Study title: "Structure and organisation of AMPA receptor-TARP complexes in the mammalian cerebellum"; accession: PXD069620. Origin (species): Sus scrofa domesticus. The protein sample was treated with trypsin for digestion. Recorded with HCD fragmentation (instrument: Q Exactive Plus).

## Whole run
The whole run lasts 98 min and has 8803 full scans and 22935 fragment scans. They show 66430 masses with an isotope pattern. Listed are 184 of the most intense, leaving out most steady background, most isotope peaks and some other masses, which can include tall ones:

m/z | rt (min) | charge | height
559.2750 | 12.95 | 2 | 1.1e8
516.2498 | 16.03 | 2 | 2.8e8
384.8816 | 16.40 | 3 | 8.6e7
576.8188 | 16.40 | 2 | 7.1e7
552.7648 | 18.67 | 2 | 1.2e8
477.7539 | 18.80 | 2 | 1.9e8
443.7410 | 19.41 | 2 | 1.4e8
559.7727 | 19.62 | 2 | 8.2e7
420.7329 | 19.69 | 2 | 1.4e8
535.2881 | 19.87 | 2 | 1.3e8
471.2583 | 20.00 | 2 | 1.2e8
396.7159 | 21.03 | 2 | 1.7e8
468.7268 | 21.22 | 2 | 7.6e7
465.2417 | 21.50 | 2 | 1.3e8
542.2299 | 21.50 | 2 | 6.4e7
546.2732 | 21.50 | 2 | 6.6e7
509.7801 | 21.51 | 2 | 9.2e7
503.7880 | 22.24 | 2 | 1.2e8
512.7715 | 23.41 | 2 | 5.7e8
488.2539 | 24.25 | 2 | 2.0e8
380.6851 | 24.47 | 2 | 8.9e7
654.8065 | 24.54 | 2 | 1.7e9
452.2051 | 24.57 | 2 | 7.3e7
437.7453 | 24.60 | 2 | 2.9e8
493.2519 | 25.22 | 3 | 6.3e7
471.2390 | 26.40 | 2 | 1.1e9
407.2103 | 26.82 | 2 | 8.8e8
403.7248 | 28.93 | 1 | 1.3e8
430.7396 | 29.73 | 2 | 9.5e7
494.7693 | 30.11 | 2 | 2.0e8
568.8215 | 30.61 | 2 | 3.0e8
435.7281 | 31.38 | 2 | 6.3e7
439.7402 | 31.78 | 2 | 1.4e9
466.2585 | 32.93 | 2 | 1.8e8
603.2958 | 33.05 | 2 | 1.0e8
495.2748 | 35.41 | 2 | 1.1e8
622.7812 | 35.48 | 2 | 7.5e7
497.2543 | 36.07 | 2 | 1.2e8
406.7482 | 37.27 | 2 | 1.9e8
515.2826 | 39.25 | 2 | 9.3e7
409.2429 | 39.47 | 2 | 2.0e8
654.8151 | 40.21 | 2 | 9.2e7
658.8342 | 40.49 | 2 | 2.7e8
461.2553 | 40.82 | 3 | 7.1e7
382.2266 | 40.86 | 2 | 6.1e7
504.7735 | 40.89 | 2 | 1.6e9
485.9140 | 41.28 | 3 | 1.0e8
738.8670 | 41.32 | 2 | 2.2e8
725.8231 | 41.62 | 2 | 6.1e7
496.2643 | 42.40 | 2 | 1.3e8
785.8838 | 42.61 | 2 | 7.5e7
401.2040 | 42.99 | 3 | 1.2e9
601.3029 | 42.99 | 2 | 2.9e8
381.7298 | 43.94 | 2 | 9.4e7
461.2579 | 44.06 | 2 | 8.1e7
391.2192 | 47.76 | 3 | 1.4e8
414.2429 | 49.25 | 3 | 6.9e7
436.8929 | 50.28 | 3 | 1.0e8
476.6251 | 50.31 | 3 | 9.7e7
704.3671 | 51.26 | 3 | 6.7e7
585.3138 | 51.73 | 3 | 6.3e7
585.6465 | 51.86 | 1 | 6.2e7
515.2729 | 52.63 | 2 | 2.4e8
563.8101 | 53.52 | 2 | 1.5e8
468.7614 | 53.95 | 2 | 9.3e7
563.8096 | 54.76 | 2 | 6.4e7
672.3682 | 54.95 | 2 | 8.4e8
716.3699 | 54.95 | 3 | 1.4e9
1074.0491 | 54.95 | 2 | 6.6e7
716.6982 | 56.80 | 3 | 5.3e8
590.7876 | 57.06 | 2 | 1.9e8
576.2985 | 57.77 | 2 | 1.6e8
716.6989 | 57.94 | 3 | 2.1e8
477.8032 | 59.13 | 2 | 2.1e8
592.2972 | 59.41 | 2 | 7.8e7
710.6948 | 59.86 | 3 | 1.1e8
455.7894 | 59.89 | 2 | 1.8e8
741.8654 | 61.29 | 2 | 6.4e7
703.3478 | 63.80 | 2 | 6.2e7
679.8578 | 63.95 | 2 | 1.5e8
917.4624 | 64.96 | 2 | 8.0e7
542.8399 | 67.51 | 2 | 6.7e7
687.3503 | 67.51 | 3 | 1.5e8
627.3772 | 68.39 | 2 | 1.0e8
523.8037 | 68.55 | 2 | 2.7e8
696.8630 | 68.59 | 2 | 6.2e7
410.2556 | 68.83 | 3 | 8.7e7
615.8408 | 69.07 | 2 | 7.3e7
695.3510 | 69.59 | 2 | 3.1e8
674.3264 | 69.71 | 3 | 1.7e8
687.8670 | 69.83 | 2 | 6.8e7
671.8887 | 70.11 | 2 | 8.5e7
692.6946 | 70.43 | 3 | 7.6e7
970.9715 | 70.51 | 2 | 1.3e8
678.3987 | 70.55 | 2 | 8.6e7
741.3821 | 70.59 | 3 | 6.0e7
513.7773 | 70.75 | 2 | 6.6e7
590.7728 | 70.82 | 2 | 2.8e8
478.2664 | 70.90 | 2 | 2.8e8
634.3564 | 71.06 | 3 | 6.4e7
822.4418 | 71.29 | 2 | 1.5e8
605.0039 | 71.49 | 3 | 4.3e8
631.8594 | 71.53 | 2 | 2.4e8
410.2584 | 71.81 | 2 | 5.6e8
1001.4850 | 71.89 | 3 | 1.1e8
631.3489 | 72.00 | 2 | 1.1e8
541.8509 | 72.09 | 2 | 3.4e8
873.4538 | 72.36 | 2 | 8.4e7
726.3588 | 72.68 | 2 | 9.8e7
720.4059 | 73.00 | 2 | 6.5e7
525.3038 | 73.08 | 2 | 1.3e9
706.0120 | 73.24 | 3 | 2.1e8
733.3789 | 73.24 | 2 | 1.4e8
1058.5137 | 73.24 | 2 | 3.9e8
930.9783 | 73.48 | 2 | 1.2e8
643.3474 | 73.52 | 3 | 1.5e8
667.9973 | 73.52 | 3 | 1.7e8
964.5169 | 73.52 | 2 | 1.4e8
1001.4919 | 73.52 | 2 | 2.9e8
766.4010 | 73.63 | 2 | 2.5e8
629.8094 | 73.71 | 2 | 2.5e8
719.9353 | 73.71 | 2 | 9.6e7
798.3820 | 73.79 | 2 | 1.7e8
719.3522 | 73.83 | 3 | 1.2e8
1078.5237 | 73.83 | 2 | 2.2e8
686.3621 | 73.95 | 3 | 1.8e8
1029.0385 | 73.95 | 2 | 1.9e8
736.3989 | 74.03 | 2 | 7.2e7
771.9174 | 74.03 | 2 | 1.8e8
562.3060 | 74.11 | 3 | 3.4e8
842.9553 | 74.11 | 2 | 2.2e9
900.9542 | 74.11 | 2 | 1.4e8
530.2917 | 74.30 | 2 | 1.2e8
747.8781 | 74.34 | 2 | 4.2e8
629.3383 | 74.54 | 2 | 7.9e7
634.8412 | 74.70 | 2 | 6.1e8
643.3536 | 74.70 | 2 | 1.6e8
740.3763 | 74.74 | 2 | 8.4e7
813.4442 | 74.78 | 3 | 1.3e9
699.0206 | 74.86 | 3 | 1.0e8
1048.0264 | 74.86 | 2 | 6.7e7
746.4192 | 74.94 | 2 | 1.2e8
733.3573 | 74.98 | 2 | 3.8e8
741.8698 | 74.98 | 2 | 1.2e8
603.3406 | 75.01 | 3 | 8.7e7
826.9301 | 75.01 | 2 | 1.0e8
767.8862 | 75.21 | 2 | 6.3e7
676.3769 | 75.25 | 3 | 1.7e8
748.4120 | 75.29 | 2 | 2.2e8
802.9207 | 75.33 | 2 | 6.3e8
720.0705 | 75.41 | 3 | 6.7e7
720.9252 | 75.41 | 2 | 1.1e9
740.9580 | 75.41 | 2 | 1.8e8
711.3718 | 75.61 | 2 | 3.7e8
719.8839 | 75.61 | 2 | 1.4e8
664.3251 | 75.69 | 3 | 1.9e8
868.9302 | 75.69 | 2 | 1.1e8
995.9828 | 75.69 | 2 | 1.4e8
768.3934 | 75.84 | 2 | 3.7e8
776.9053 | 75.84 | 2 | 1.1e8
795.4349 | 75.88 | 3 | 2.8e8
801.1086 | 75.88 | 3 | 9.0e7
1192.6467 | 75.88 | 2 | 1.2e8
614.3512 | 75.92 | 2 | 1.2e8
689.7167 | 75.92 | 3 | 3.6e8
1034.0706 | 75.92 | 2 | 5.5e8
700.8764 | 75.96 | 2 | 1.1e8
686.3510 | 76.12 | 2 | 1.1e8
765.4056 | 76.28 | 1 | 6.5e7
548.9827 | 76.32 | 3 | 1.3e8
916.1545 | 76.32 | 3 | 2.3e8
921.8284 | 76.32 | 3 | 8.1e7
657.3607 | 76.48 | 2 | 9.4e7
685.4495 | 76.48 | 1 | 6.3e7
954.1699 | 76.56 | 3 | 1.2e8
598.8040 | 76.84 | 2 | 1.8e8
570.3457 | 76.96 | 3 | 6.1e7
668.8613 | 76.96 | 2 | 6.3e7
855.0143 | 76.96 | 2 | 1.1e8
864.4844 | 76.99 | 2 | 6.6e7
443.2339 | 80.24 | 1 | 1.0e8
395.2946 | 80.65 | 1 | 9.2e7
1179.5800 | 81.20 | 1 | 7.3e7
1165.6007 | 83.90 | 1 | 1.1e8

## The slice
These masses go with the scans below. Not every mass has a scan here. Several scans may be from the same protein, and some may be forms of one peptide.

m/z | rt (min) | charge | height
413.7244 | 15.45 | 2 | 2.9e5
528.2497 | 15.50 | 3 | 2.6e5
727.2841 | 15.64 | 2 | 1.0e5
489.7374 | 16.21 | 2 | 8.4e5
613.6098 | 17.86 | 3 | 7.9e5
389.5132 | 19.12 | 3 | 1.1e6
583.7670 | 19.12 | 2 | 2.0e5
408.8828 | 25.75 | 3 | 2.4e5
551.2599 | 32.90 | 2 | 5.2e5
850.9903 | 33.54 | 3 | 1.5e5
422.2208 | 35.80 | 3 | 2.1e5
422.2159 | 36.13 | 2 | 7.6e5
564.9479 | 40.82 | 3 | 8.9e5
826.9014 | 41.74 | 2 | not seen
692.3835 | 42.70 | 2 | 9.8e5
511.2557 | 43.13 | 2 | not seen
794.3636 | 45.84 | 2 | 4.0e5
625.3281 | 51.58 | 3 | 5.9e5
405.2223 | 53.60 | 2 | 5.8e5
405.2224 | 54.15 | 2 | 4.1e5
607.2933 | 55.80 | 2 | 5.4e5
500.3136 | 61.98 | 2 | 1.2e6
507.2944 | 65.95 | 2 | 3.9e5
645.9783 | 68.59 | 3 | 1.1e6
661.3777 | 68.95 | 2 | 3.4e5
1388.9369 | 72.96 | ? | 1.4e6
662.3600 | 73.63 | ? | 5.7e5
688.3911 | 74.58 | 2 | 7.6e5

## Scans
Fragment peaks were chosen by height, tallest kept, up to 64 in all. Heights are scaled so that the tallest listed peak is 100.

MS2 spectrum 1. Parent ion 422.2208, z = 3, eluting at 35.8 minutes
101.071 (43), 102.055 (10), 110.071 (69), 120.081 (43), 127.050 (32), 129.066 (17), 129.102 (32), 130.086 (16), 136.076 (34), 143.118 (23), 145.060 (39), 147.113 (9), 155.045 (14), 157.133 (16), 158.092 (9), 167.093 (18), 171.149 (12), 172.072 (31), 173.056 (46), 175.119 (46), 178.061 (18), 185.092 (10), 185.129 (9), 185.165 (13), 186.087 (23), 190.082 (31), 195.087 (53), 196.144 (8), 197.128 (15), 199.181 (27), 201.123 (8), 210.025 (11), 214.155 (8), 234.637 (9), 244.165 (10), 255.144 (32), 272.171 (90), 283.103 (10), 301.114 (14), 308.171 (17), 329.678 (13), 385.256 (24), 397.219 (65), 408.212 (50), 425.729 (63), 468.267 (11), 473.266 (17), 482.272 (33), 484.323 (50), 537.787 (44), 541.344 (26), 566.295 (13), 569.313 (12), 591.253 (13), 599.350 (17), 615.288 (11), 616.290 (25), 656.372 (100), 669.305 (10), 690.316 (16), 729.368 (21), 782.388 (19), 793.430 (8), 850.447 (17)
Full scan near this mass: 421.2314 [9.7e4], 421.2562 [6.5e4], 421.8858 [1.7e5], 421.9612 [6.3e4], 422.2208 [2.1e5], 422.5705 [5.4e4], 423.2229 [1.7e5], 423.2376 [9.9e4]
Plausible peptides: {"DGQLGHGDVLPR via the M+1 peak": "99%"}
What each peak is: {"y(1)": 175.119, "y(2)": 272.171, "y(3)": 385.256, "y(4)": 484.323, "y(5)": 599.350, "y(6)": 656.372, "y(7)": 793.430, "y(7)++": 397.219, "y(8)": 850.447, "y(8)++": 425.729, "y(9)++": 482.272, "b(2)": 173.056, "b(3)": 301.114, "y(1)-NH3": 158.092, "y(2)-NH3": 255.144, "y(9)-H2O++": 473.266, "y(10)-NH3++": 537.787, "y(11)-NH3++": 566.295, "b(2)-H2O": 155.045, "b(3)-H2O": 283.103, "b(6)-NH3": 591.253, "a(2)": 145.060, "internal GH-CO": 167.093, "internal GQ": 186.087, "internal GH": 195.087, "internal LGH": 308.171, "Q immonium": 101.071, "H immonium": 110.071}

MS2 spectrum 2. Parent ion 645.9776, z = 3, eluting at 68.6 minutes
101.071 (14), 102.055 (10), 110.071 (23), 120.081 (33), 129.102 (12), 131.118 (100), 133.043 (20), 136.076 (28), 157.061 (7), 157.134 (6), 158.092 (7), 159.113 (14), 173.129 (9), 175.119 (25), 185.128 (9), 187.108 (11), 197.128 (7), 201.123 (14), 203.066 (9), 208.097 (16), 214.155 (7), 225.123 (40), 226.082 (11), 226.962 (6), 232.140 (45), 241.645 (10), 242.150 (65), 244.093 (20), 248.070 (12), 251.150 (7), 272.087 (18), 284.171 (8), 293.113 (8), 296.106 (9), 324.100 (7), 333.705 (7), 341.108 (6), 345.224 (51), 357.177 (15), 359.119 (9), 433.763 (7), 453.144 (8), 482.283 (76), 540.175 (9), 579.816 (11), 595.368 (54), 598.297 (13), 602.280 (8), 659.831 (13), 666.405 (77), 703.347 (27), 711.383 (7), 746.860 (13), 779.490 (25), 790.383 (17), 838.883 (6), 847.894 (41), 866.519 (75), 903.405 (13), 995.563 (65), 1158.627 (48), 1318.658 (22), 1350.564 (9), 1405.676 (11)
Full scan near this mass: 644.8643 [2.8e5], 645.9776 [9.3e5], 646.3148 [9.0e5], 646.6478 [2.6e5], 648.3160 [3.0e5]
Plausible peptides: {"LQDSSSC[+57.0215]YESLALHLGR": "99%"}
What each peak is: {"y(1)": 175.119, "y(2)": 232.140, "y(3)": 345.224, "y(4)": 482.283, "y(4)++": 241.645, "y(5)": 595.368, "y(6)": 666.405, "y(6)++": 333.705, "y(7)": 779.490, "y(8)": 866.519, "y(8)++": 433.763, "y(9)": 995.563, "y(10)": 1158.627, "y(10)++": 579.816, "y(11)": 1318.658, "y(11)++": 659.831, "y(12)": 1405.676, "y(12)++": 703.347, "y(13)++": 746.860, "y(14)++": 790.383, "y(15)++": 847.894, "b(2)": 242.150, "b(3)": 357.177, "y(1)-NH3": 158.092, "y(15)-H2O++": 838.883, "y(16)-NH3++": 903.405, "b(2)-NH3": 225.123, "a(2)": 214.155, "internal LA-CO": 157.134, "internal SL-CO": 173.129, "internal LA": 185.128, "internal SL": 201.123, "internal DS": 203.066, "internal QD": 244.093, "internal SC[+57.0215]": 248.070, "internal LH": 251.150, "internal YE": 293.113, "internal C[+57.0215]Y-CO": 296.106, "internal C[+57.0215]Y": 324.100, "internal C[+57.0215]YE": 453.144, "internal SC[+57.0215]YE": 540.175, "Q immonium": 101.071, "E immonium": 102.055, "H immonium": 110.071, "C(cam) immonium": 133.043, "Y immonium": 136.076}

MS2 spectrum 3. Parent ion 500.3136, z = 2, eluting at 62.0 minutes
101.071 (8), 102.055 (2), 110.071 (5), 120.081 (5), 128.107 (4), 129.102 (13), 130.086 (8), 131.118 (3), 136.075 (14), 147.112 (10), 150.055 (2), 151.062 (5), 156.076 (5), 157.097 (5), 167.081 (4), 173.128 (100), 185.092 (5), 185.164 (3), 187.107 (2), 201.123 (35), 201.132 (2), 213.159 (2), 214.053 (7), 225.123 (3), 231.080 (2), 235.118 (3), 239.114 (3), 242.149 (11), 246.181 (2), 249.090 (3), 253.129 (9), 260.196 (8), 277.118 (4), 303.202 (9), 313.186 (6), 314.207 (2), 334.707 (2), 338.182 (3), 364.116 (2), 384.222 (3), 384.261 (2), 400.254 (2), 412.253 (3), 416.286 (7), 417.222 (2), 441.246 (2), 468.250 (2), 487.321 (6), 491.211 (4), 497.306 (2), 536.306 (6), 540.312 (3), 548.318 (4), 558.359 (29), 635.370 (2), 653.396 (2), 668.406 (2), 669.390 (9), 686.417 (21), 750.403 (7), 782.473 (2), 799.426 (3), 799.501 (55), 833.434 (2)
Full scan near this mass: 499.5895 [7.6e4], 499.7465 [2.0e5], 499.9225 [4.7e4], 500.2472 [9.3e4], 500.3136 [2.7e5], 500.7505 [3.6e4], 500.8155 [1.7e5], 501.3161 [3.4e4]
Plausible peptides: {"TVLQAALGVK": "99%"}
What each peak is: {"y(1)": 147.112, "y(2)": 246.181, "y(3)": 303.202, "y(4)": 416.286, "y(5)": 487.321, "y(6)": 558.359, "y(7)": 686.417, "y(8)": 799.501, "y(8)++": 400.254, "b(2)": 201.123, "b(3)": 314.207, "y(1)-H2O": 129.102, "y(1)-NH3": 130.086, "y(7)-NH3": 669.390, "y(8)-NH3": 782.473, "a(2)": 173.128, "internal GV": 157.097, "internal VL-CO": 185.164, "internal VL": 213.159, "internal LQ": 242.149, "internal LQA": 313.186, "internal LQAA": 384.222, "internal VLQA": 412.253, "Q immonium": 101.071}

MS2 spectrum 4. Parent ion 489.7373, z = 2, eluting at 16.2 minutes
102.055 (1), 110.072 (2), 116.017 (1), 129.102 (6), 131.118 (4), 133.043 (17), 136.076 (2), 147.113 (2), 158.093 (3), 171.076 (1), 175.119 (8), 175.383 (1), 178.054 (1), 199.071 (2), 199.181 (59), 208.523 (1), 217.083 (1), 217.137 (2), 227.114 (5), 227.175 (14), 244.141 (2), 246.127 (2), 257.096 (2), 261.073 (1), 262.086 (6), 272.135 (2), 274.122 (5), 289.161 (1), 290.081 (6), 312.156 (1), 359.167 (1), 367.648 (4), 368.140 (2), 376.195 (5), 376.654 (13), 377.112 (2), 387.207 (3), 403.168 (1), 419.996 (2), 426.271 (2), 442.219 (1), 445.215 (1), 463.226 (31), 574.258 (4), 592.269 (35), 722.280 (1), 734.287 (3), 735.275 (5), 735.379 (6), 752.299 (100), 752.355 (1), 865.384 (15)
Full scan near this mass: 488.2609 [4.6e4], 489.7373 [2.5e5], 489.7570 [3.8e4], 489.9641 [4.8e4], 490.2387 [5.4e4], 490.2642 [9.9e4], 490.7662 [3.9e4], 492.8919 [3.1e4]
Plausible peptides: {"LLC[+57.0215]ESSNR": "99%"}
What each peak is: {"y(1)": 175.119, "y(2)": 289.161, "y(3)": 376.195, "y(4)": 463.226, "y(5)": 592.269, "y(6)": 752.299, "y(6)++": 376.654, "y(7)": 865.384, "b(2)": 227.175, "b(3)": 387.207, "y(1)-NH3": 158.093, "y(2)-NH3": 272.135, "y(3)-NH3": 359.167, "y(4)-H2O": 445.215, "y(5)-H2O": 574.258, "y(6)-H2O": 734.287, "y(6)-NH3": 735.275, "y(6)-H2O++": 367.648, "y(6)-NH3++": 368.140, "a(2)": 199.181, "internal ES-H2O": 199.071, "internal ES": 217.083, "internal LC[+57.0215]-CO": 246.127, "internal C[+57.0215]E-CO": 262.086, "internal LC[+57.0215]": 274.122, "internal C[+57.0215]E": 290.081, "internal C[+57.0215]ES": 377.112, "internal LC[+57.0215]E": 403.168, "E immonium": 102.055, "C(cam) immonium": 133.043}

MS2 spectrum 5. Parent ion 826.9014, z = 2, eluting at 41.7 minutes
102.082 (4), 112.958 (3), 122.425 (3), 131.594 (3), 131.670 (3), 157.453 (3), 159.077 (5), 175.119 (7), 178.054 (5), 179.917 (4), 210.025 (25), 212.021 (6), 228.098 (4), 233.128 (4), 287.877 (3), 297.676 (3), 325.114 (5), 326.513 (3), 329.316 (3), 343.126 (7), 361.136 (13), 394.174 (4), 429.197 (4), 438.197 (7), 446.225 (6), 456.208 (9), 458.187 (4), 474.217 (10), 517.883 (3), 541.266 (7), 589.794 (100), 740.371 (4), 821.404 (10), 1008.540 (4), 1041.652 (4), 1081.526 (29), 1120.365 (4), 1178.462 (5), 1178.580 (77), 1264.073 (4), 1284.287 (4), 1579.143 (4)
Plausible peptides: {"GTSDLPPYGSSSSIQR via the M+1 peak": "90%"}
What each peak is: {"y(1)": 175.119, "y(8)": 821.404, "y(10)": 1081.526, "y(10)++": 541.266, "y(11)": 1178.580, "y(11)++": 589.794, "b(2)": 159.077, "b(4)": 361.136, "b(5)": 474.217, "b(3)-H2O": 228.098, "b(4)-H2O": 343.126, "b(5)-H2O": 456.208, "a(5)": 446.225}

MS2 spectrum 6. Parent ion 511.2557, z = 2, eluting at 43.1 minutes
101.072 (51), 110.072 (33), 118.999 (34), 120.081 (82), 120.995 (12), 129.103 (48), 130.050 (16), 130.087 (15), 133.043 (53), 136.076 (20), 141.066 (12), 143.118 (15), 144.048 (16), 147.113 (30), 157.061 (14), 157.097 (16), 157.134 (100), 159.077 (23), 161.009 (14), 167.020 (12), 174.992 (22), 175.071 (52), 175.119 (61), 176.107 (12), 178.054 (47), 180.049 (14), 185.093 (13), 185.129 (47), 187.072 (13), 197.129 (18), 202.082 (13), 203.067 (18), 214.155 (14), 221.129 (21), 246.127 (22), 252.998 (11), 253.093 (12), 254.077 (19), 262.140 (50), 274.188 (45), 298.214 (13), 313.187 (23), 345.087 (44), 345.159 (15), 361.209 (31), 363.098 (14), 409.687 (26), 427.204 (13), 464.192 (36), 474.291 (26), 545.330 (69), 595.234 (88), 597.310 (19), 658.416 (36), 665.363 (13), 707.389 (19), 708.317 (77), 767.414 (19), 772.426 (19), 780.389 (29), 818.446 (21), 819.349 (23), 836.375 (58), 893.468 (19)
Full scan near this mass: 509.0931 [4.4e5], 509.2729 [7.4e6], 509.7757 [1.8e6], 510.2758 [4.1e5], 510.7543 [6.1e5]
Plausible peptides: {"DSC[+57.0215]LALVDK via the M+1 peak": "99%"}
What each peak is: {"y(1)": 147.113, "y(2)": 262.140, "y(3)": 361.209, "y(4)": 474.291, "y(5)": 545.330, "y(6)": 658.416, "y(7)": 818.446, "b(2)": 203.067, "b(3)": 363.098, "y(1)-H2O": 129.103, "y(1)-NH3": 130.087, "b(3)-H2O": 345.087, "a(2)": 175.071, "internal LAL": 298.214, "internal C[+57.0215]LA": 345.159, "C(cam) immonium": 133.043}

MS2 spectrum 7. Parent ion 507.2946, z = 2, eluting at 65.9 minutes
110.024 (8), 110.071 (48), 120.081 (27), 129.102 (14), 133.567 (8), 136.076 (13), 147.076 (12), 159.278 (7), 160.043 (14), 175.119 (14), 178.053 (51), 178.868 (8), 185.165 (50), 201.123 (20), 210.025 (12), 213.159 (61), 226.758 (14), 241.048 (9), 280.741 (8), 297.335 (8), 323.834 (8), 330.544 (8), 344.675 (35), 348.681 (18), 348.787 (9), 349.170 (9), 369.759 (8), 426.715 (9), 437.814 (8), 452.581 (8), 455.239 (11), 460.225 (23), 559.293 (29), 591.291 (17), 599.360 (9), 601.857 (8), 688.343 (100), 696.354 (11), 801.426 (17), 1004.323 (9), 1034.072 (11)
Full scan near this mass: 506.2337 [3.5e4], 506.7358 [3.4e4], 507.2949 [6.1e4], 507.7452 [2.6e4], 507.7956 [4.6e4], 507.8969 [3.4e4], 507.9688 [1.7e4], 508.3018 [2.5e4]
Plausible peptides: {"LVLPGMVER": "90%", "IVLPGMVER": "5%"}
What each peak is for the leading candidate: {"y(1)": 175.119, "y(5)": 591.291, "y(6)": 688.343, "y(6)++": 344.675, "y(7)": 801.426, "b(2)": 213.159, "a(2)": 185.165}

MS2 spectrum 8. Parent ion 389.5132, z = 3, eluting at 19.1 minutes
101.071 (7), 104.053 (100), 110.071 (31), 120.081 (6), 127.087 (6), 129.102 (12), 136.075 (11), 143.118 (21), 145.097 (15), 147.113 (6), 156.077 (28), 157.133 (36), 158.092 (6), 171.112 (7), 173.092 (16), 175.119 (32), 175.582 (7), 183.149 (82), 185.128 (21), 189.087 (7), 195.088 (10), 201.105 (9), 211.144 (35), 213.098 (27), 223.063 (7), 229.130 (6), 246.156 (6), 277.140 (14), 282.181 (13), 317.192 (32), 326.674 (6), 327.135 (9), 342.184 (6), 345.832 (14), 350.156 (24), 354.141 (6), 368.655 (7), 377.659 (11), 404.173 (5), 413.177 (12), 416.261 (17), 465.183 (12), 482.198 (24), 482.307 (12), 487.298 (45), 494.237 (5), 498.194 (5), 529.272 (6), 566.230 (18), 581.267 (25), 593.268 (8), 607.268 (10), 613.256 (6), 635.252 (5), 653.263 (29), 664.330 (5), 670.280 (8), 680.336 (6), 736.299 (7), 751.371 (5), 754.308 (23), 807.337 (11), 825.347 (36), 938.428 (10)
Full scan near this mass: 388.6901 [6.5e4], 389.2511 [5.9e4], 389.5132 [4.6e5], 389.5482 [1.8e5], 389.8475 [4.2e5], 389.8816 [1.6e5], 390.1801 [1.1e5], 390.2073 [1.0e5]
Plausible peptides: {"MPLATSTDHGH": "99%"}
What each peak is: {"y(1)": 156.077, "y(2)": 213.098, "y(3)": 350.156, "y(3)++": 175.582, "y(4)": 465.183, "y(5)": 566.230, "y(6)": 653.263, "y(6)++": 327.135, "y(7)": 754.308, "y(7)++": 377.659, "y(8)": 825.347, "y(8)++": 413.177, "y(9)": 938.428, "y(10)+++": 345.832, "b(3)": 342.184, "y(2)-H2O": 195.088, "y(6)-H2O": 635.252, "y(7)-H2O": 736.299, "y(7)-H2O++": 368.655, "y(8)-H2O": 807.337, "y(8)-H2O++": 404.173, "a(2)": 201.105, "internal AT-CO": 145.097, "internal LA-CO": 157.133, "internal AT": 173.092, "internal PL-CO": 183.149, "internal LA": 185.128, "internal TS": 189.087, "internal PL": 211.144, "internal PLA": 282.181, "internal TDH": 354.141, "M immonium": 104.053, "H immonium": 110.071}

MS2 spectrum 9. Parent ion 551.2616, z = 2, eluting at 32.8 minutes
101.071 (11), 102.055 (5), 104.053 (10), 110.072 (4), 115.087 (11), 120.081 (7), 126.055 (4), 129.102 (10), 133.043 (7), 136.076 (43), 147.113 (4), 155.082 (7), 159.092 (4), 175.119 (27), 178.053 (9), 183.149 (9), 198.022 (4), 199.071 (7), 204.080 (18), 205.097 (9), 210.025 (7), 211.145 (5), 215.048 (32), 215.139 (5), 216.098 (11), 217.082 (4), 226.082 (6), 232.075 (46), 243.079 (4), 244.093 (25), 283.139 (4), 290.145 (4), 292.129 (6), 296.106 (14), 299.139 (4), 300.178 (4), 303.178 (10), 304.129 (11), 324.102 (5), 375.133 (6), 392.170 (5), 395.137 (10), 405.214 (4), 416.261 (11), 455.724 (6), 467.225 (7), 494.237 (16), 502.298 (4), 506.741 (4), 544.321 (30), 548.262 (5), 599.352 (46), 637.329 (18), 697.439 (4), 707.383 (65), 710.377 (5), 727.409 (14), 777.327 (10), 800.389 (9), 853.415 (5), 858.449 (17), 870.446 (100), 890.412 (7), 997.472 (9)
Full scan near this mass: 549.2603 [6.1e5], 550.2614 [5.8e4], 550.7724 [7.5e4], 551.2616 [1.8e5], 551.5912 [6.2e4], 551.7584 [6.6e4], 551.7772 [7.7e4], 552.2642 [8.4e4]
Plausible peptides: {"AC[+57.0215]YYQIQR": "99%"}
What each peak is: {"y(1)": 175.119, "y(2)": 303.178, "y(3)": 416.261, "y(4)": 544.321, "y(5)": 707.383, "y(6)": 870.446, "b(2)": 232.075, "b(3)": 395.137, "y(6)-NH3": 853.415, "a(2)": 204.080, "internal YQ": 292.129, "internal C[+57.0215]Y-CO": 296.106, "internal C[+57.0215]Y": 324.102, "internal YQI": 405.214, "Q immonium": 101.071, "C(cam) immonium": 133.043, "Y immonium": 136.076}

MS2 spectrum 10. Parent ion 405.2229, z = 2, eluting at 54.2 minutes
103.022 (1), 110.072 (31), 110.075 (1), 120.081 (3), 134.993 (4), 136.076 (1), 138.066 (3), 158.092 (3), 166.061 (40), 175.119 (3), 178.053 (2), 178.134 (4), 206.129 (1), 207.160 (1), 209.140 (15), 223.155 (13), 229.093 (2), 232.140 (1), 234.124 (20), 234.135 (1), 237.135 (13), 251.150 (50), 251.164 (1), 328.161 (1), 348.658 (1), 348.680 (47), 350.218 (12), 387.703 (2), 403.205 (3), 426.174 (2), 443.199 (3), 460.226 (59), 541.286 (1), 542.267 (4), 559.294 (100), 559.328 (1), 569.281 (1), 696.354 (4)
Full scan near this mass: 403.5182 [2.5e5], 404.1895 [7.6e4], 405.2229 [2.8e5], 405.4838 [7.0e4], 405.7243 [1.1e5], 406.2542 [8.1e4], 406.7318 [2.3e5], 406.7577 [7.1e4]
Plausible peptides: {"LHAGQAGR": "40%", "HLAGQAGR": "35%", "other": "25%"}
What each peak is for the leading candidate: {"y(1)": 175.119, "y(2)": 232.140, "y(6)": 559.294, "y(7)": 696.354, "y(7)++": 348.680, "b(2)": 251.150, "y(1)-NH3": 158.092, "y(6)-NH3": 542.267, "a(2)": 223.155, "internal AGQA": 328.161, "H immonium": 110.072}

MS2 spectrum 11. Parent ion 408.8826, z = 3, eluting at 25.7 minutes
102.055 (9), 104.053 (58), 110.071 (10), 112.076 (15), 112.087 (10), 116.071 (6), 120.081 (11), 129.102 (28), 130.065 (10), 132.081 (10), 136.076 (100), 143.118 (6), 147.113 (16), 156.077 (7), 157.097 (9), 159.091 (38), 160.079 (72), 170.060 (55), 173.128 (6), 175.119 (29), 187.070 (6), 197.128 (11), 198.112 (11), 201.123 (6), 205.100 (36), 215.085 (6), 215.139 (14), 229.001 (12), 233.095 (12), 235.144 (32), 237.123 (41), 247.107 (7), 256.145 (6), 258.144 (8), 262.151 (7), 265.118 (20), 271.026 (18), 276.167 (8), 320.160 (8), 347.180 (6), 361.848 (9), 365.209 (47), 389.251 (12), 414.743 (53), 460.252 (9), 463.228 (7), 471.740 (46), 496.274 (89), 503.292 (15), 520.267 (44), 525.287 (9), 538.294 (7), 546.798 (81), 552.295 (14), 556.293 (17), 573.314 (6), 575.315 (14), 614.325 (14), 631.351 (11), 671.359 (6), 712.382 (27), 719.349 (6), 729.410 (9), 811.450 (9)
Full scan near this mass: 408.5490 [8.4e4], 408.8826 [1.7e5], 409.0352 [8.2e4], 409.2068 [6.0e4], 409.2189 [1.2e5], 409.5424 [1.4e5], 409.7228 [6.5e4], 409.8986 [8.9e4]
Plausible peptides: {"MTYVGVGANRR via the M+1 peak": "99%"}
What each peak is: {"y(1)": 175.119, "y(7)": 729.410, "y(7)++": 365.209, "y(8)++": 414.743, "y(9)++": 496.274, "y(10)++": 546.798, "b(2)": 233.095, "y(5)-NH3": 556.293, "y(7)-NH3": 712.382, "y(8)-NH3": 811.450, "b(2)-H2O": 215.085, "a(2)": 205.100, "internal VG-CO": 129.102, "internal VG": 157.097, "internal TY-CO": 237.123, "internal TY-H2O": 247.107, "internal TY": 265.118, "internal YVG": 320.160, "M immonium": 104.053, "R-NH3 immonium": 112.087, "Y immonium": 136.076}

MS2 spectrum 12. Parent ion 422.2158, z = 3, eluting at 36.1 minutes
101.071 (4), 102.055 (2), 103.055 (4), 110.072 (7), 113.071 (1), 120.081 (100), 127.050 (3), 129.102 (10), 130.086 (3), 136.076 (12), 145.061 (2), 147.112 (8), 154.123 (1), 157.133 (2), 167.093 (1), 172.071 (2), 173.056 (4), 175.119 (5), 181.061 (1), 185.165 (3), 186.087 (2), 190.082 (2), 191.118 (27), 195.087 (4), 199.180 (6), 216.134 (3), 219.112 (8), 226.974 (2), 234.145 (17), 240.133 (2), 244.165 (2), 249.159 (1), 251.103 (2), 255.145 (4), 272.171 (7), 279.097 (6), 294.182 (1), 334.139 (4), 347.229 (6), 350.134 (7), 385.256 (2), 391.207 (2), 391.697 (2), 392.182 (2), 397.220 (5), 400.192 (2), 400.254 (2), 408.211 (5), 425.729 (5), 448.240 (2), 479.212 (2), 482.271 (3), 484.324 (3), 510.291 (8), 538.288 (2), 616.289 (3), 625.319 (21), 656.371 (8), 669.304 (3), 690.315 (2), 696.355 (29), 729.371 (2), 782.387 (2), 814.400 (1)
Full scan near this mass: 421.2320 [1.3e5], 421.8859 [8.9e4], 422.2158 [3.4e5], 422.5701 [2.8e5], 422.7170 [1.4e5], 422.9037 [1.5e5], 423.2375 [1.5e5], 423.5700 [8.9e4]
Plausible peptides: {"DGQ[+0.9840]LGHGDVLPR": "75%", "DGQLGHGDVLPR via the M+1 peak": "10%"}
What each peak is for the leading candidate: {"y(1)": 175.119, "y(2)": 272.171, "y(3)": 385.256, "y(4)": 484.324, "y(6)": 656.371, "y(7)++": 397.220, "y(8)++": 425.729, "y(9)++": 482.271, "b(2)": 173.056, "y(2)-NH3": 255.145, "a(2)": 145.061, "H immonium": 110.072}

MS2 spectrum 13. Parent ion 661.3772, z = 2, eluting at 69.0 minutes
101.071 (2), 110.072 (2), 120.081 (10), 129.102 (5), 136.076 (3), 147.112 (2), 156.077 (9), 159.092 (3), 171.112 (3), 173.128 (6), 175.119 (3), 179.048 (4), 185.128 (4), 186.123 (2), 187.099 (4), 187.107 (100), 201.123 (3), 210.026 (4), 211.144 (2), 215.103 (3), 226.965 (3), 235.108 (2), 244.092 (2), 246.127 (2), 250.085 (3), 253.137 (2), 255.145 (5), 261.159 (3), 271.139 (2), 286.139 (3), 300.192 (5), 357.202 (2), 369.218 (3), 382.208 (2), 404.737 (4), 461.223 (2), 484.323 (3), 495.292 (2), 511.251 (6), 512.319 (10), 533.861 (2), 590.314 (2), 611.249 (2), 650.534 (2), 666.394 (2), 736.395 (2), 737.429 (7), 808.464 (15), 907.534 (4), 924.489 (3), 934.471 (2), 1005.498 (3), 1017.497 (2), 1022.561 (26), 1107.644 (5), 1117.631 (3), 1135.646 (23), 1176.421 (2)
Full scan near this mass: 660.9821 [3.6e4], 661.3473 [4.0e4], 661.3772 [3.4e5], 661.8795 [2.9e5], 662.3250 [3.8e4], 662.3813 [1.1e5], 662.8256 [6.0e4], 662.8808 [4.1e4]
Plausible peptides: {"KGVNLPGAAVDLPA": "99%"}
What each peak is: {"y(2)": 187.107, "y(3)": 300.192, "b(2)": 186.123, "b(5)": 512.319, "b(7)": 666.394, "b(8)": 737.429, "b(8)++": 369.218, "b(9)": 808.464, "b(9)++": 404.737, "b(10)": 907.534, "b(11)": 1022.561, "b(12)": 1135.646, "b(4)-NH3": 382.208, "b(5)-NH3": 495.292, "b(12)-H2O": 1117.631, "a(5)": 484.323, "a(12)": 1107.644, "internal AV": 171.112, "internal LP": 211.144, "internal VD": 215.103, "internal GVN": 271.139, "internal AVD": 286.139, "internal PGAAVD": 511.251}

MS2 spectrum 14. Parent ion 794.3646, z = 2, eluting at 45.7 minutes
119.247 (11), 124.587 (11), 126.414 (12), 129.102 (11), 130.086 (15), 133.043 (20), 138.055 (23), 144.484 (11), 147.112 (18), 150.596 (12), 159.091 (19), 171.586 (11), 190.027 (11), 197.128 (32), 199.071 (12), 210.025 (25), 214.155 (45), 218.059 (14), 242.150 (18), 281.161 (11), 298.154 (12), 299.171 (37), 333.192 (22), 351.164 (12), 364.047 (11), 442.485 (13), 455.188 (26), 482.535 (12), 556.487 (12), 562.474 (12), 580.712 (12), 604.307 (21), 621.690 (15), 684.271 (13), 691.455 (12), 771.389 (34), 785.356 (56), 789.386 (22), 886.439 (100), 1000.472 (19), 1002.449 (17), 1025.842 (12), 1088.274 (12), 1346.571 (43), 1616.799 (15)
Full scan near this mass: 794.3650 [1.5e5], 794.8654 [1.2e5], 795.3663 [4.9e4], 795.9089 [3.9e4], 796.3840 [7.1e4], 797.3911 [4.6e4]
Plausible peptides: {"QLGC[+57.0215]ENPGQGDVWK": "99%"}
What each peak is: {"y(1)": 147.112, "y(2)": 333.192, "y(5)": 604.307, "y(7)": 789.386, "y(8)": 886.439, "y(12)": 1346.571, "b(2)": 242.150, "b(3)": 299.171, "y(1)-H2O": 129.102, "y(1)-NH3": 130.086, "b(3)-H2O": 281.161, "b(6)-H2O": 684.271, "a(2)": 214.155, "precursor-H2O++": 785.356, "internal GC[+57.0215]": 218.059, "internal PGQGD": 455.188, "C(cam) immonium": 133.043, "W immonium": 159.091}

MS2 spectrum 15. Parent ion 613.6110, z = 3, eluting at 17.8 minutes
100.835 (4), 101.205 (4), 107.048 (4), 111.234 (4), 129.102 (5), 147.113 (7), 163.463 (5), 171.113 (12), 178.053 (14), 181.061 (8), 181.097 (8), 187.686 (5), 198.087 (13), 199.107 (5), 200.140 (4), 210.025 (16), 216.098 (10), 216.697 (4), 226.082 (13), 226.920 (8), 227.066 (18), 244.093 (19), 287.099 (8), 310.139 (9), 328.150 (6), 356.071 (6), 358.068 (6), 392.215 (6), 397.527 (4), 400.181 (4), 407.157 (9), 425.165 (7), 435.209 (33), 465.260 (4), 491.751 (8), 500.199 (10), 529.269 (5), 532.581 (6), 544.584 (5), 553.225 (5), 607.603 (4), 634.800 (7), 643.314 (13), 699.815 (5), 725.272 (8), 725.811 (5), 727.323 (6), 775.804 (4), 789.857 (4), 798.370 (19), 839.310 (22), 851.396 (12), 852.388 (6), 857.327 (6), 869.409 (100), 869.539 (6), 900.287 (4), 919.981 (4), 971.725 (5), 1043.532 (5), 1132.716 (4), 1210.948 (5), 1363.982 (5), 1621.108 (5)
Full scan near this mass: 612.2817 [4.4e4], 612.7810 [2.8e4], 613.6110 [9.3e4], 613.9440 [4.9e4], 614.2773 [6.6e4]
Plausible peptides: {"QDPTEGDNLPENHSGTK": "99%"}
What each peak is: {"y(1)": 147.113, "y(4)": 392.215, "y(5)": 529.269, "y(6)": 643.314, "y(8)": 869.409, "y(8)++": 435.209, "y(9)++": 491.751, "y(12)++": 634.800, "y(15)++": 798.370, "y(15)+++": 532.581, "b(2)": 244.093, "b(8)": 857.327, "y(1)-H2O": 129.102, "y(8)-H2O": 851.396, "y(8)-NH3": 852.388, "y(15)-NH3++": 789.857, "b(2)-H2O": 226.082, "b(2)-NH3": 227.066, "b(4)-NH3": 425.165, "b(5)-H2O": 553.225, "b(7)-H2O": 725.272, "b(8)-H2O": 839.310, "a(2)": 216.098, "precursor-H2O+++": 607.603, "internal PT-CO": 171.113, "internal PT-H2O": 181.097, "internal PT": 199.107, "internal GDN": 287.099, "internal PTE-H2O": 310.139, "internal PTE": 328.150, "internal GDNL": 400.181, "internal PTEGD": 500.199}

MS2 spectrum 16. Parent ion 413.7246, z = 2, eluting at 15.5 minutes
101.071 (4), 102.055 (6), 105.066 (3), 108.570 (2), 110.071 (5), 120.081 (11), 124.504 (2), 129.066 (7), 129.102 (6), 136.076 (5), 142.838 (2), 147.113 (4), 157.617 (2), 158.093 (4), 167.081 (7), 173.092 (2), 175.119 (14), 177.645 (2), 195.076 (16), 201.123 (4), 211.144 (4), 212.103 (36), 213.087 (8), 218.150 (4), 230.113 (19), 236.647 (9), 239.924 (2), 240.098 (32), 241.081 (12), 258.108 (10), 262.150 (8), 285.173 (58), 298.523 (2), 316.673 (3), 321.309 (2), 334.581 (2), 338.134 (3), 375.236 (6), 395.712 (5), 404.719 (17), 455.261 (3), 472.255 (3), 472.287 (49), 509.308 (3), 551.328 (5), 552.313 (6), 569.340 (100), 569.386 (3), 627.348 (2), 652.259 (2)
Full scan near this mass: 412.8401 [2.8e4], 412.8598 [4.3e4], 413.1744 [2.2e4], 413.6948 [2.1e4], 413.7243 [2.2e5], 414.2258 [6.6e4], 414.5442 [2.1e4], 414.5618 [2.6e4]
Plausible peptides: {"QEPPISR": "99%"}
What each peak is: {"y(1)": 175.119, "y(2)": 262.150, "y(3)": 375.236, "y(4)": 472.287, "y(4)++": 236.647, "y(5)": 569.340, "y(5)++": 285.173, "b(2)": 258.108, "y(1)-NH3": 158.093, "y(4)-NH3": 455.261, "y(5)-H2O": 551.328, "y(5)-NH3": 552.313, "b(2)-H2O": 240.098, "b(2)-NH3": 241.081, "b(3)-NH3": 338.134, "a(1)": 101.071, "a(2)": 230.113, "precursor-H2O++": 404.719, "internal IS": 201.123, "internal PI": 211.144, "E immonium": 102.055}

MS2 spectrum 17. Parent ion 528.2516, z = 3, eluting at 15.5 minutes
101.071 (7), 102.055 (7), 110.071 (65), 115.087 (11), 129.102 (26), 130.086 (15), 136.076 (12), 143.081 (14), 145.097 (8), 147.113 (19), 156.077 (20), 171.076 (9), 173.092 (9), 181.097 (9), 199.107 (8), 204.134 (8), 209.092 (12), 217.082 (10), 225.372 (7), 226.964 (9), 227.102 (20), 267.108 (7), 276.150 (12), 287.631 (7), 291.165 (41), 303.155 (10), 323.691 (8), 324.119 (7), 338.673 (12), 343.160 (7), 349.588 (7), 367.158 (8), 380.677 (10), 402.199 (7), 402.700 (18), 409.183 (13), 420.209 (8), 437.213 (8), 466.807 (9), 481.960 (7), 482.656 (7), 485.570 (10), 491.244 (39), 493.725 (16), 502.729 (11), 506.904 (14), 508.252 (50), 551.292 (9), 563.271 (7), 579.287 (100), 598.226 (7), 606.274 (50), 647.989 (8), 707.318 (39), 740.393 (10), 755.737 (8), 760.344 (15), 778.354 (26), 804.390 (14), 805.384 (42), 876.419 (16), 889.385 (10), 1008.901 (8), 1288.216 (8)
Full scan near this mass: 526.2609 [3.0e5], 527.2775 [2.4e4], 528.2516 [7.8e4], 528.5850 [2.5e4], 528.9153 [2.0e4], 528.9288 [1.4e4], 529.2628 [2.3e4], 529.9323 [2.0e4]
Plausible peptides: {"AAEHVAPEATDAESGK": "99%"}
What each peak is: {"y(1)": 147.113, "y(2)": 204.134, "y(3)": 291.165, "y(4)": 420.209, "y(5)": 491.244, "y(6)": 606.274, "y(7)": 707.318, "y(8)": 778.354, "y(10)++": 502.729, "b(2)": 143.081, "b(4)": 409.183, "b(5)": 508.252, "b(6)": 579.287, "b(7)++": 338.673, "b(8)": 805.384, "b(9)": 876.419, "y(1)-H2O": 129.102, "y(1)-NH3": 130.086, "y(4)-H2O": 402.199, "y(8)-H2O": 760.344, "y(8)-H2O++": 380.677, "y(9)-H2O": 889.385, "y(10)-H2O++": 493.725, "a(2)": 115.087, "a(6)": 551.292, "internal AT-CO": 145.097, "internal AT": 173.092, "internal PE-CO": 199.107, "internal PE-H2O": 209.092, "internal TD": 217.082, "internal PE": 227.102, "internal EH": 267.108, "internal AEHV": 437.213, "E immonium": 102.055, "H immonium": 110.071}

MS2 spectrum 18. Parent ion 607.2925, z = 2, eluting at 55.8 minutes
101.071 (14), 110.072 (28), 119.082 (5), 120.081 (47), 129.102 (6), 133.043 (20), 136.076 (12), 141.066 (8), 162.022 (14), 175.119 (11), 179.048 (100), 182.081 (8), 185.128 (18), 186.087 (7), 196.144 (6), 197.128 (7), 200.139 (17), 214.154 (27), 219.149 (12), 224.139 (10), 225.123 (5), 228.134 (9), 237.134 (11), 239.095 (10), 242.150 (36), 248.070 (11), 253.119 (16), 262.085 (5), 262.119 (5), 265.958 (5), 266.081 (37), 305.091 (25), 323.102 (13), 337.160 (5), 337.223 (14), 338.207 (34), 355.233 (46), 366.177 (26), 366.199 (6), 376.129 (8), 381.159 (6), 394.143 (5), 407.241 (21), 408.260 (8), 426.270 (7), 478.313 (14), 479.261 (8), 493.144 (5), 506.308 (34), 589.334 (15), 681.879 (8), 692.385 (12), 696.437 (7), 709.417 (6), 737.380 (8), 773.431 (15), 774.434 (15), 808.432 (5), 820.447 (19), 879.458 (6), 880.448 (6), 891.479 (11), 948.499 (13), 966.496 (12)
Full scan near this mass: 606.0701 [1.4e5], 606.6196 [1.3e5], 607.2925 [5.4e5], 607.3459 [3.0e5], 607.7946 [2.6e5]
Plausible peptides: {"GLVHVWQAGSC[+57.0215]": "99%"}
What each peak is: {"y(1)": 179.048, "y(2)": 266.081, "y(3)": 323.102, "y(4)": 394.143, "b(4)": 407.241, "b(5)": 506.308, "b(6)": 692.385, "b(7)": 820.447, "b(8)": 891.479, "b(9)": 948.499, "y(2)-H2O": 248.070, "y(3)-H2O": 305.091, "y(4)-H2O": 376.129, "a(5)": 478.313, "Q immonium": 101.071, "H immonium": 110.072, "C(cam) immonium": 133.043}

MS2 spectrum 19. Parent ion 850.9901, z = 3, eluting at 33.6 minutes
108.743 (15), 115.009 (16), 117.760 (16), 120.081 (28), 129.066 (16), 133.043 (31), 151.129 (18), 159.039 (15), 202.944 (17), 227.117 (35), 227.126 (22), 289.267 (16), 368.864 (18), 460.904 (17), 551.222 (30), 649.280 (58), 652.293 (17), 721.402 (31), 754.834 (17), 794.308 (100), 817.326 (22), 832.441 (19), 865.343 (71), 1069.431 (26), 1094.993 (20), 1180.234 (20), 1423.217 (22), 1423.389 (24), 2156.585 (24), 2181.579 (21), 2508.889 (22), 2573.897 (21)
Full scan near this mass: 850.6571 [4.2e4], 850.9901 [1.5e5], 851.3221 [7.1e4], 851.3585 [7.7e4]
Plausible peptides: {"GRC[+57.0215]EEGQC[+57.0215]VC[+57.0215]DEGFAGADC[+57.0215]SER via the M+2 peak": "60%", "other": "40%"}
What each peak is: {"y(4)": 551.222, "y(7)": 794.308, "y(8)": 865.343, "y(10)": 1069.431, "b(7)": 817.326, "F immonium": 120.081, "C(cam) immonium": 133.043}

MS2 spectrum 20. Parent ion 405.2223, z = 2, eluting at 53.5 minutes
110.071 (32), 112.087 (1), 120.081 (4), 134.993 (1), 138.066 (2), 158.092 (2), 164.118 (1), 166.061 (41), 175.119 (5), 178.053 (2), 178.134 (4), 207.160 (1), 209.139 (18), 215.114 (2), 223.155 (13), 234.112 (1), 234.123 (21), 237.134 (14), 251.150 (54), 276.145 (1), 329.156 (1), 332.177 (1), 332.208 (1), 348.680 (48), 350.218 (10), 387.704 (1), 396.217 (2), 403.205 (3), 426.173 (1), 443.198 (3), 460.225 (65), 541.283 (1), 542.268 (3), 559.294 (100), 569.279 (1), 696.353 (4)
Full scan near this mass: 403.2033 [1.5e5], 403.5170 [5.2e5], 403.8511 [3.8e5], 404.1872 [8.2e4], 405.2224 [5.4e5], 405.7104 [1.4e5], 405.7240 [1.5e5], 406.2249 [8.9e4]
Plausible peptides: {"HLAGQAGR": "35%", "LHAGQAGR": "35%", "other": "30%"}
What each peak is for the leading candidate: {"y(1)": 175.119, "y(6)": 559.294, "b(2)": 251.150, "y(1)-NH3": 158.092, "y(2)-NH3": 215.114, "y(6)-NH3": 542.268, "a(2)": 223.155, "precursor-H2O++": 396.217, "H immonium": 110.071, "R-NH3 immonium": 112.087}

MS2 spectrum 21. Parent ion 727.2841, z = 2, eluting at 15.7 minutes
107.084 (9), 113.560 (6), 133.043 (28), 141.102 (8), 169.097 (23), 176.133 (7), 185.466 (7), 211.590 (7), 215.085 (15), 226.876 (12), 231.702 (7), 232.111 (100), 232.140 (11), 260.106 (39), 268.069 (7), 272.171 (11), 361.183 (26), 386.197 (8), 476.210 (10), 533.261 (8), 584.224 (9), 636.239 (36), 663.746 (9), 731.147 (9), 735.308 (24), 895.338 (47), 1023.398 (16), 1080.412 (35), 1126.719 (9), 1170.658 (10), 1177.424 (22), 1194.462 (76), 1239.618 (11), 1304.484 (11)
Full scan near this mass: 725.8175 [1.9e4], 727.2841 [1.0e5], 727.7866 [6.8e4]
Plausible peptides: {"C[+57.0215]VNGQC[+57.0215]VC[+57.0215]DEGR": "99%"}
What each peak is: {"y(2)": 232.140, "y(3)": 361.183, "y(4)": 476.210, "y(5)": 636.239, "y(6)": 735.308, "y(7)": 895.338, "y(8)": 1023.398, "y(9)": 1080.412, "y(10)": 1194.462, "b(2)": 260.106, "y(10)-NH3": 1177.424, "a(1)": 133.043, "a(2)": 232.111}

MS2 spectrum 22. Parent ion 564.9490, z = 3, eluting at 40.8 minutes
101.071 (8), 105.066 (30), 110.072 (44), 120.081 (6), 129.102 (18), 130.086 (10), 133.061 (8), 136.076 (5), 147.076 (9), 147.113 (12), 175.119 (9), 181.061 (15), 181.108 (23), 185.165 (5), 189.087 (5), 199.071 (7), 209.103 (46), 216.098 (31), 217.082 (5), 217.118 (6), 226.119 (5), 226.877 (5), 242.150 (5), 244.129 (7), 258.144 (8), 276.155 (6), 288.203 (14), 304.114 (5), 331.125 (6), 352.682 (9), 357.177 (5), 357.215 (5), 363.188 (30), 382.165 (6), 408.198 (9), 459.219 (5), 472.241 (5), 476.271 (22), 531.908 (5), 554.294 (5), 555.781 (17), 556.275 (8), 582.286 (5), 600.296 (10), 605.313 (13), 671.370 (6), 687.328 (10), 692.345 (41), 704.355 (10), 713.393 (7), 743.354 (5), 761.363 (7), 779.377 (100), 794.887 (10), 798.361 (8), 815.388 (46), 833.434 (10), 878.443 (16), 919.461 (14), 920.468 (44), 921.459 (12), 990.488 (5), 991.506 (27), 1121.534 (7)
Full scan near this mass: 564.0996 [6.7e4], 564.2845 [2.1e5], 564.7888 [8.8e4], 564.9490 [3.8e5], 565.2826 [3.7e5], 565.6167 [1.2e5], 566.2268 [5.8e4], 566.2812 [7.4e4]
Plausible peptides: {"SQDKLDQVSSEISEK": "99%"}
What each peak is: {"y(1)": 147.113, "y(2)": 276.155, "y(3)": 363.188, "y(4)": 476.271, "y(5)": 605.313, "y(6)": 692.345, "y(7)": 779.377, "y(8)": 878.443, "y(10)": 1121.534, "b(2)": 216.098, "b(3)": 331.125, "b(4)": 459.219, "b(6)": 687.328, "b(7)": 815.388, "b(7)++": 408.198, "y(1)-H2O": 129.102, "y(1)-NH3": 130.086, "y(2)-H2O": 258.144, "y(7)-H2O": 761.363, "y(14)-NH3++": 794.887, "b(2)-NH3": 199.071, "b(5)-H2O": 554.294, "b(7)-NH3": 798.361, "internal SE-CO": 189.087, "internal SE": 217.082, "internal DK": 244.129, "internal SSE": 304.114, "internal LDQ": 357.177, "internal DKL": 357.215, "internal DKLD": 472.241, "Q immonium": 101.071}

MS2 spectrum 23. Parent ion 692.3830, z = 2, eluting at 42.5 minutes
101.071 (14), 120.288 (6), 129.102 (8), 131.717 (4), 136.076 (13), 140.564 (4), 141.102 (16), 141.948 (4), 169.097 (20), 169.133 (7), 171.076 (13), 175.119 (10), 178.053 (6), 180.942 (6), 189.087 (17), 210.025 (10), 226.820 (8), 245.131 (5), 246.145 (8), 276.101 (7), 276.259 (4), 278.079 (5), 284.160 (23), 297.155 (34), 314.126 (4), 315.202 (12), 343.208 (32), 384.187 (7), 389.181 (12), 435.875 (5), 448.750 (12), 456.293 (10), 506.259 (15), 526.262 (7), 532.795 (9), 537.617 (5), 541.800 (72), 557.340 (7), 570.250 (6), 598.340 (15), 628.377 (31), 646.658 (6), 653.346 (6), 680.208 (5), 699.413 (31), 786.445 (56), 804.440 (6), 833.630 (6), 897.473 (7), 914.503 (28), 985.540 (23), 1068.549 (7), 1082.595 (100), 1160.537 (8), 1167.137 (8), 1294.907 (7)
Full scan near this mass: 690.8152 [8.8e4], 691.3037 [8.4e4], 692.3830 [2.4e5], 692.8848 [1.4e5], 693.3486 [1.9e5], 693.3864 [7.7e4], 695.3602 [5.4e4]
Plausible peptides: {"TSLPAQSAATLPAR": "99%"}
What each peak is: {"y(1)": 175.119, "y(3)": 343.208, "y(4)": 456.293, "y(5)": 557.340, "y(6)": 628.377, "y(7)": 699.413, "y(8)": 786.445, "y(9)": 914.503, "y(10)": 985.540, "y(11)": 1082.595, "y(11)++": 541.800, "y(12)++": 598.340, "b(2)": 189.087, "y(9)-NH3": 897.473, "y(9)-H2O++": 448.750, "y(11)-H2O++": 532.795, "b(2)-H2O": 171.076, "b(3)-H2O": 284.160, "internal PA-CO": 141.102, "internal PA": 169.097, "internal PAQ": 297.155, "internal PAQS": 384.187, "internal PAQSAA": 526.262, "Q immonium": 101.071}

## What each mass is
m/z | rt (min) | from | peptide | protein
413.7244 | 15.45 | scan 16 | QEPPISR | ALS2
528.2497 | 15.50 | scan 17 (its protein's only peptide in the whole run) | AAEHVAPEATDAESGK | RB1CC1 (rests on one peptide)
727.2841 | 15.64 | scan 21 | C[+57.0215]VNGQC[+57.0215]VC[+57.0215]DEGR | TNC
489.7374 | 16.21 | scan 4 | LLC[+57.0215]ESSNR | ALS2
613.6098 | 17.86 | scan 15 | QDPTEGDNLPENHSGTK | ALS2
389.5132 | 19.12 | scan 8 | MPLATSTDHGH | Spectrin beta chain (A0A480YNX2)
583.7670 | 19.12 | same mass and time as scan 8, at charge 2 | MPLATSTDHGH | Spectrin beta chain (A0A480YNX2)
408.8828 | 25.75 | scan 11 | MTYVGVGANRR via the M+1 peak | ALS2
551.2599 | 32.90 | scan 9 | AC[+57.0215]YYQIQR | ALS2
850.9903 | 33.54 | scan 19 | GRC[+57.0215]EEGQC[+57.0215]VC[+57.0215]DEGFAGADC[+57.0215]SER via the M+2 peak (uncertain) | TNC, if the peptide is right
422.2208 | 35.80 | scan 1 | DGQLGHGDVLPR via the M+1 peak | ALS2
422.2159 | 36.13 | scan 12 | DGQ[+0.9840]LGHGDVLPR (uncertain) | ALS2
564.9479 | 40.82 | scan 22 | SQDKLDQVSSEISEK | HSD17B12
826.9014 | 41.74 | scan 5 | GTSDLPPYGSSSSIQR via the M+1 peak | ALS2
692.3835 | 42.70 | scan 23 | TSLPAQSAATLPAR | Spectrin beta chain (A0A480YNX2)
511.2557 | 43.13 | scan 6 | DSC[+57.0215]LALVDK via the M+1 peak | ALS2
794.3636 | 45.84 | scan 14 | QLGC[+57.0215]ENPGQGDVWK | ALS2
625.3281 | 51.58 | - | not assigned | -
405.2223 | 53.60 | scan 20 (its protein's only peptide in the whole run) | HLAGQAGR (only a guess) | EPOP, if the peptide is right (rests on one peptide)
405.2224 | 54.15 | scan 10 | LHAGQAGR (only a guess) | -
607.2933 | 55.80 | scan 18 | GLVHVWQAGSC[+57.0215] | ALS2
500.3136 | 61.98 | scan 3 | TVLQAALGVK | ALS2
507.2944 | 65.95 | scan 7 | LVLPGMVER | HSD17B12
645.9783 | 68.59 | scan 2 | LQDSSSC[+57.0215]YESLALHLGR | ALS2
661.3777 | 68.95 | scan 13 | KGVNLPGAAVDLPA | PKM
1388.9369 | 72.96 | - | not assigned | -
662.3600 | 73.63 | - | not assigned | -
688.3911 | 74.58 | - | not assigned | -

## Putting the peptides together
- Scans 1, 2, 3, 4, 5, 6, 9, 11, 12, 14, 15, 16 and 18: 12 peptides of Alsin (ALS2, A0A4X1VBD5). These scans cover residues 18-28, 42-51, 530-541, 635-651, 672-680, 862-878, 908-915, 1004-1026, 1297-1310, 1390-1400 and 1640-1647 of its 1651 residues.
- Scans 7 and 22: 2 peptides of Very-long-chain 3-oxoacyl-CoA reductase (HSD17B12, A0A4X1SHZ3). These scans cover residues 83-97 and 171-179 of its 312 residues.
- Scans 8 and 23: 2 peptides of Spectrin beta chain (A0A480YNX2). These scans cover residues 1514-1524 and 2187-2200 of its 2373 residues.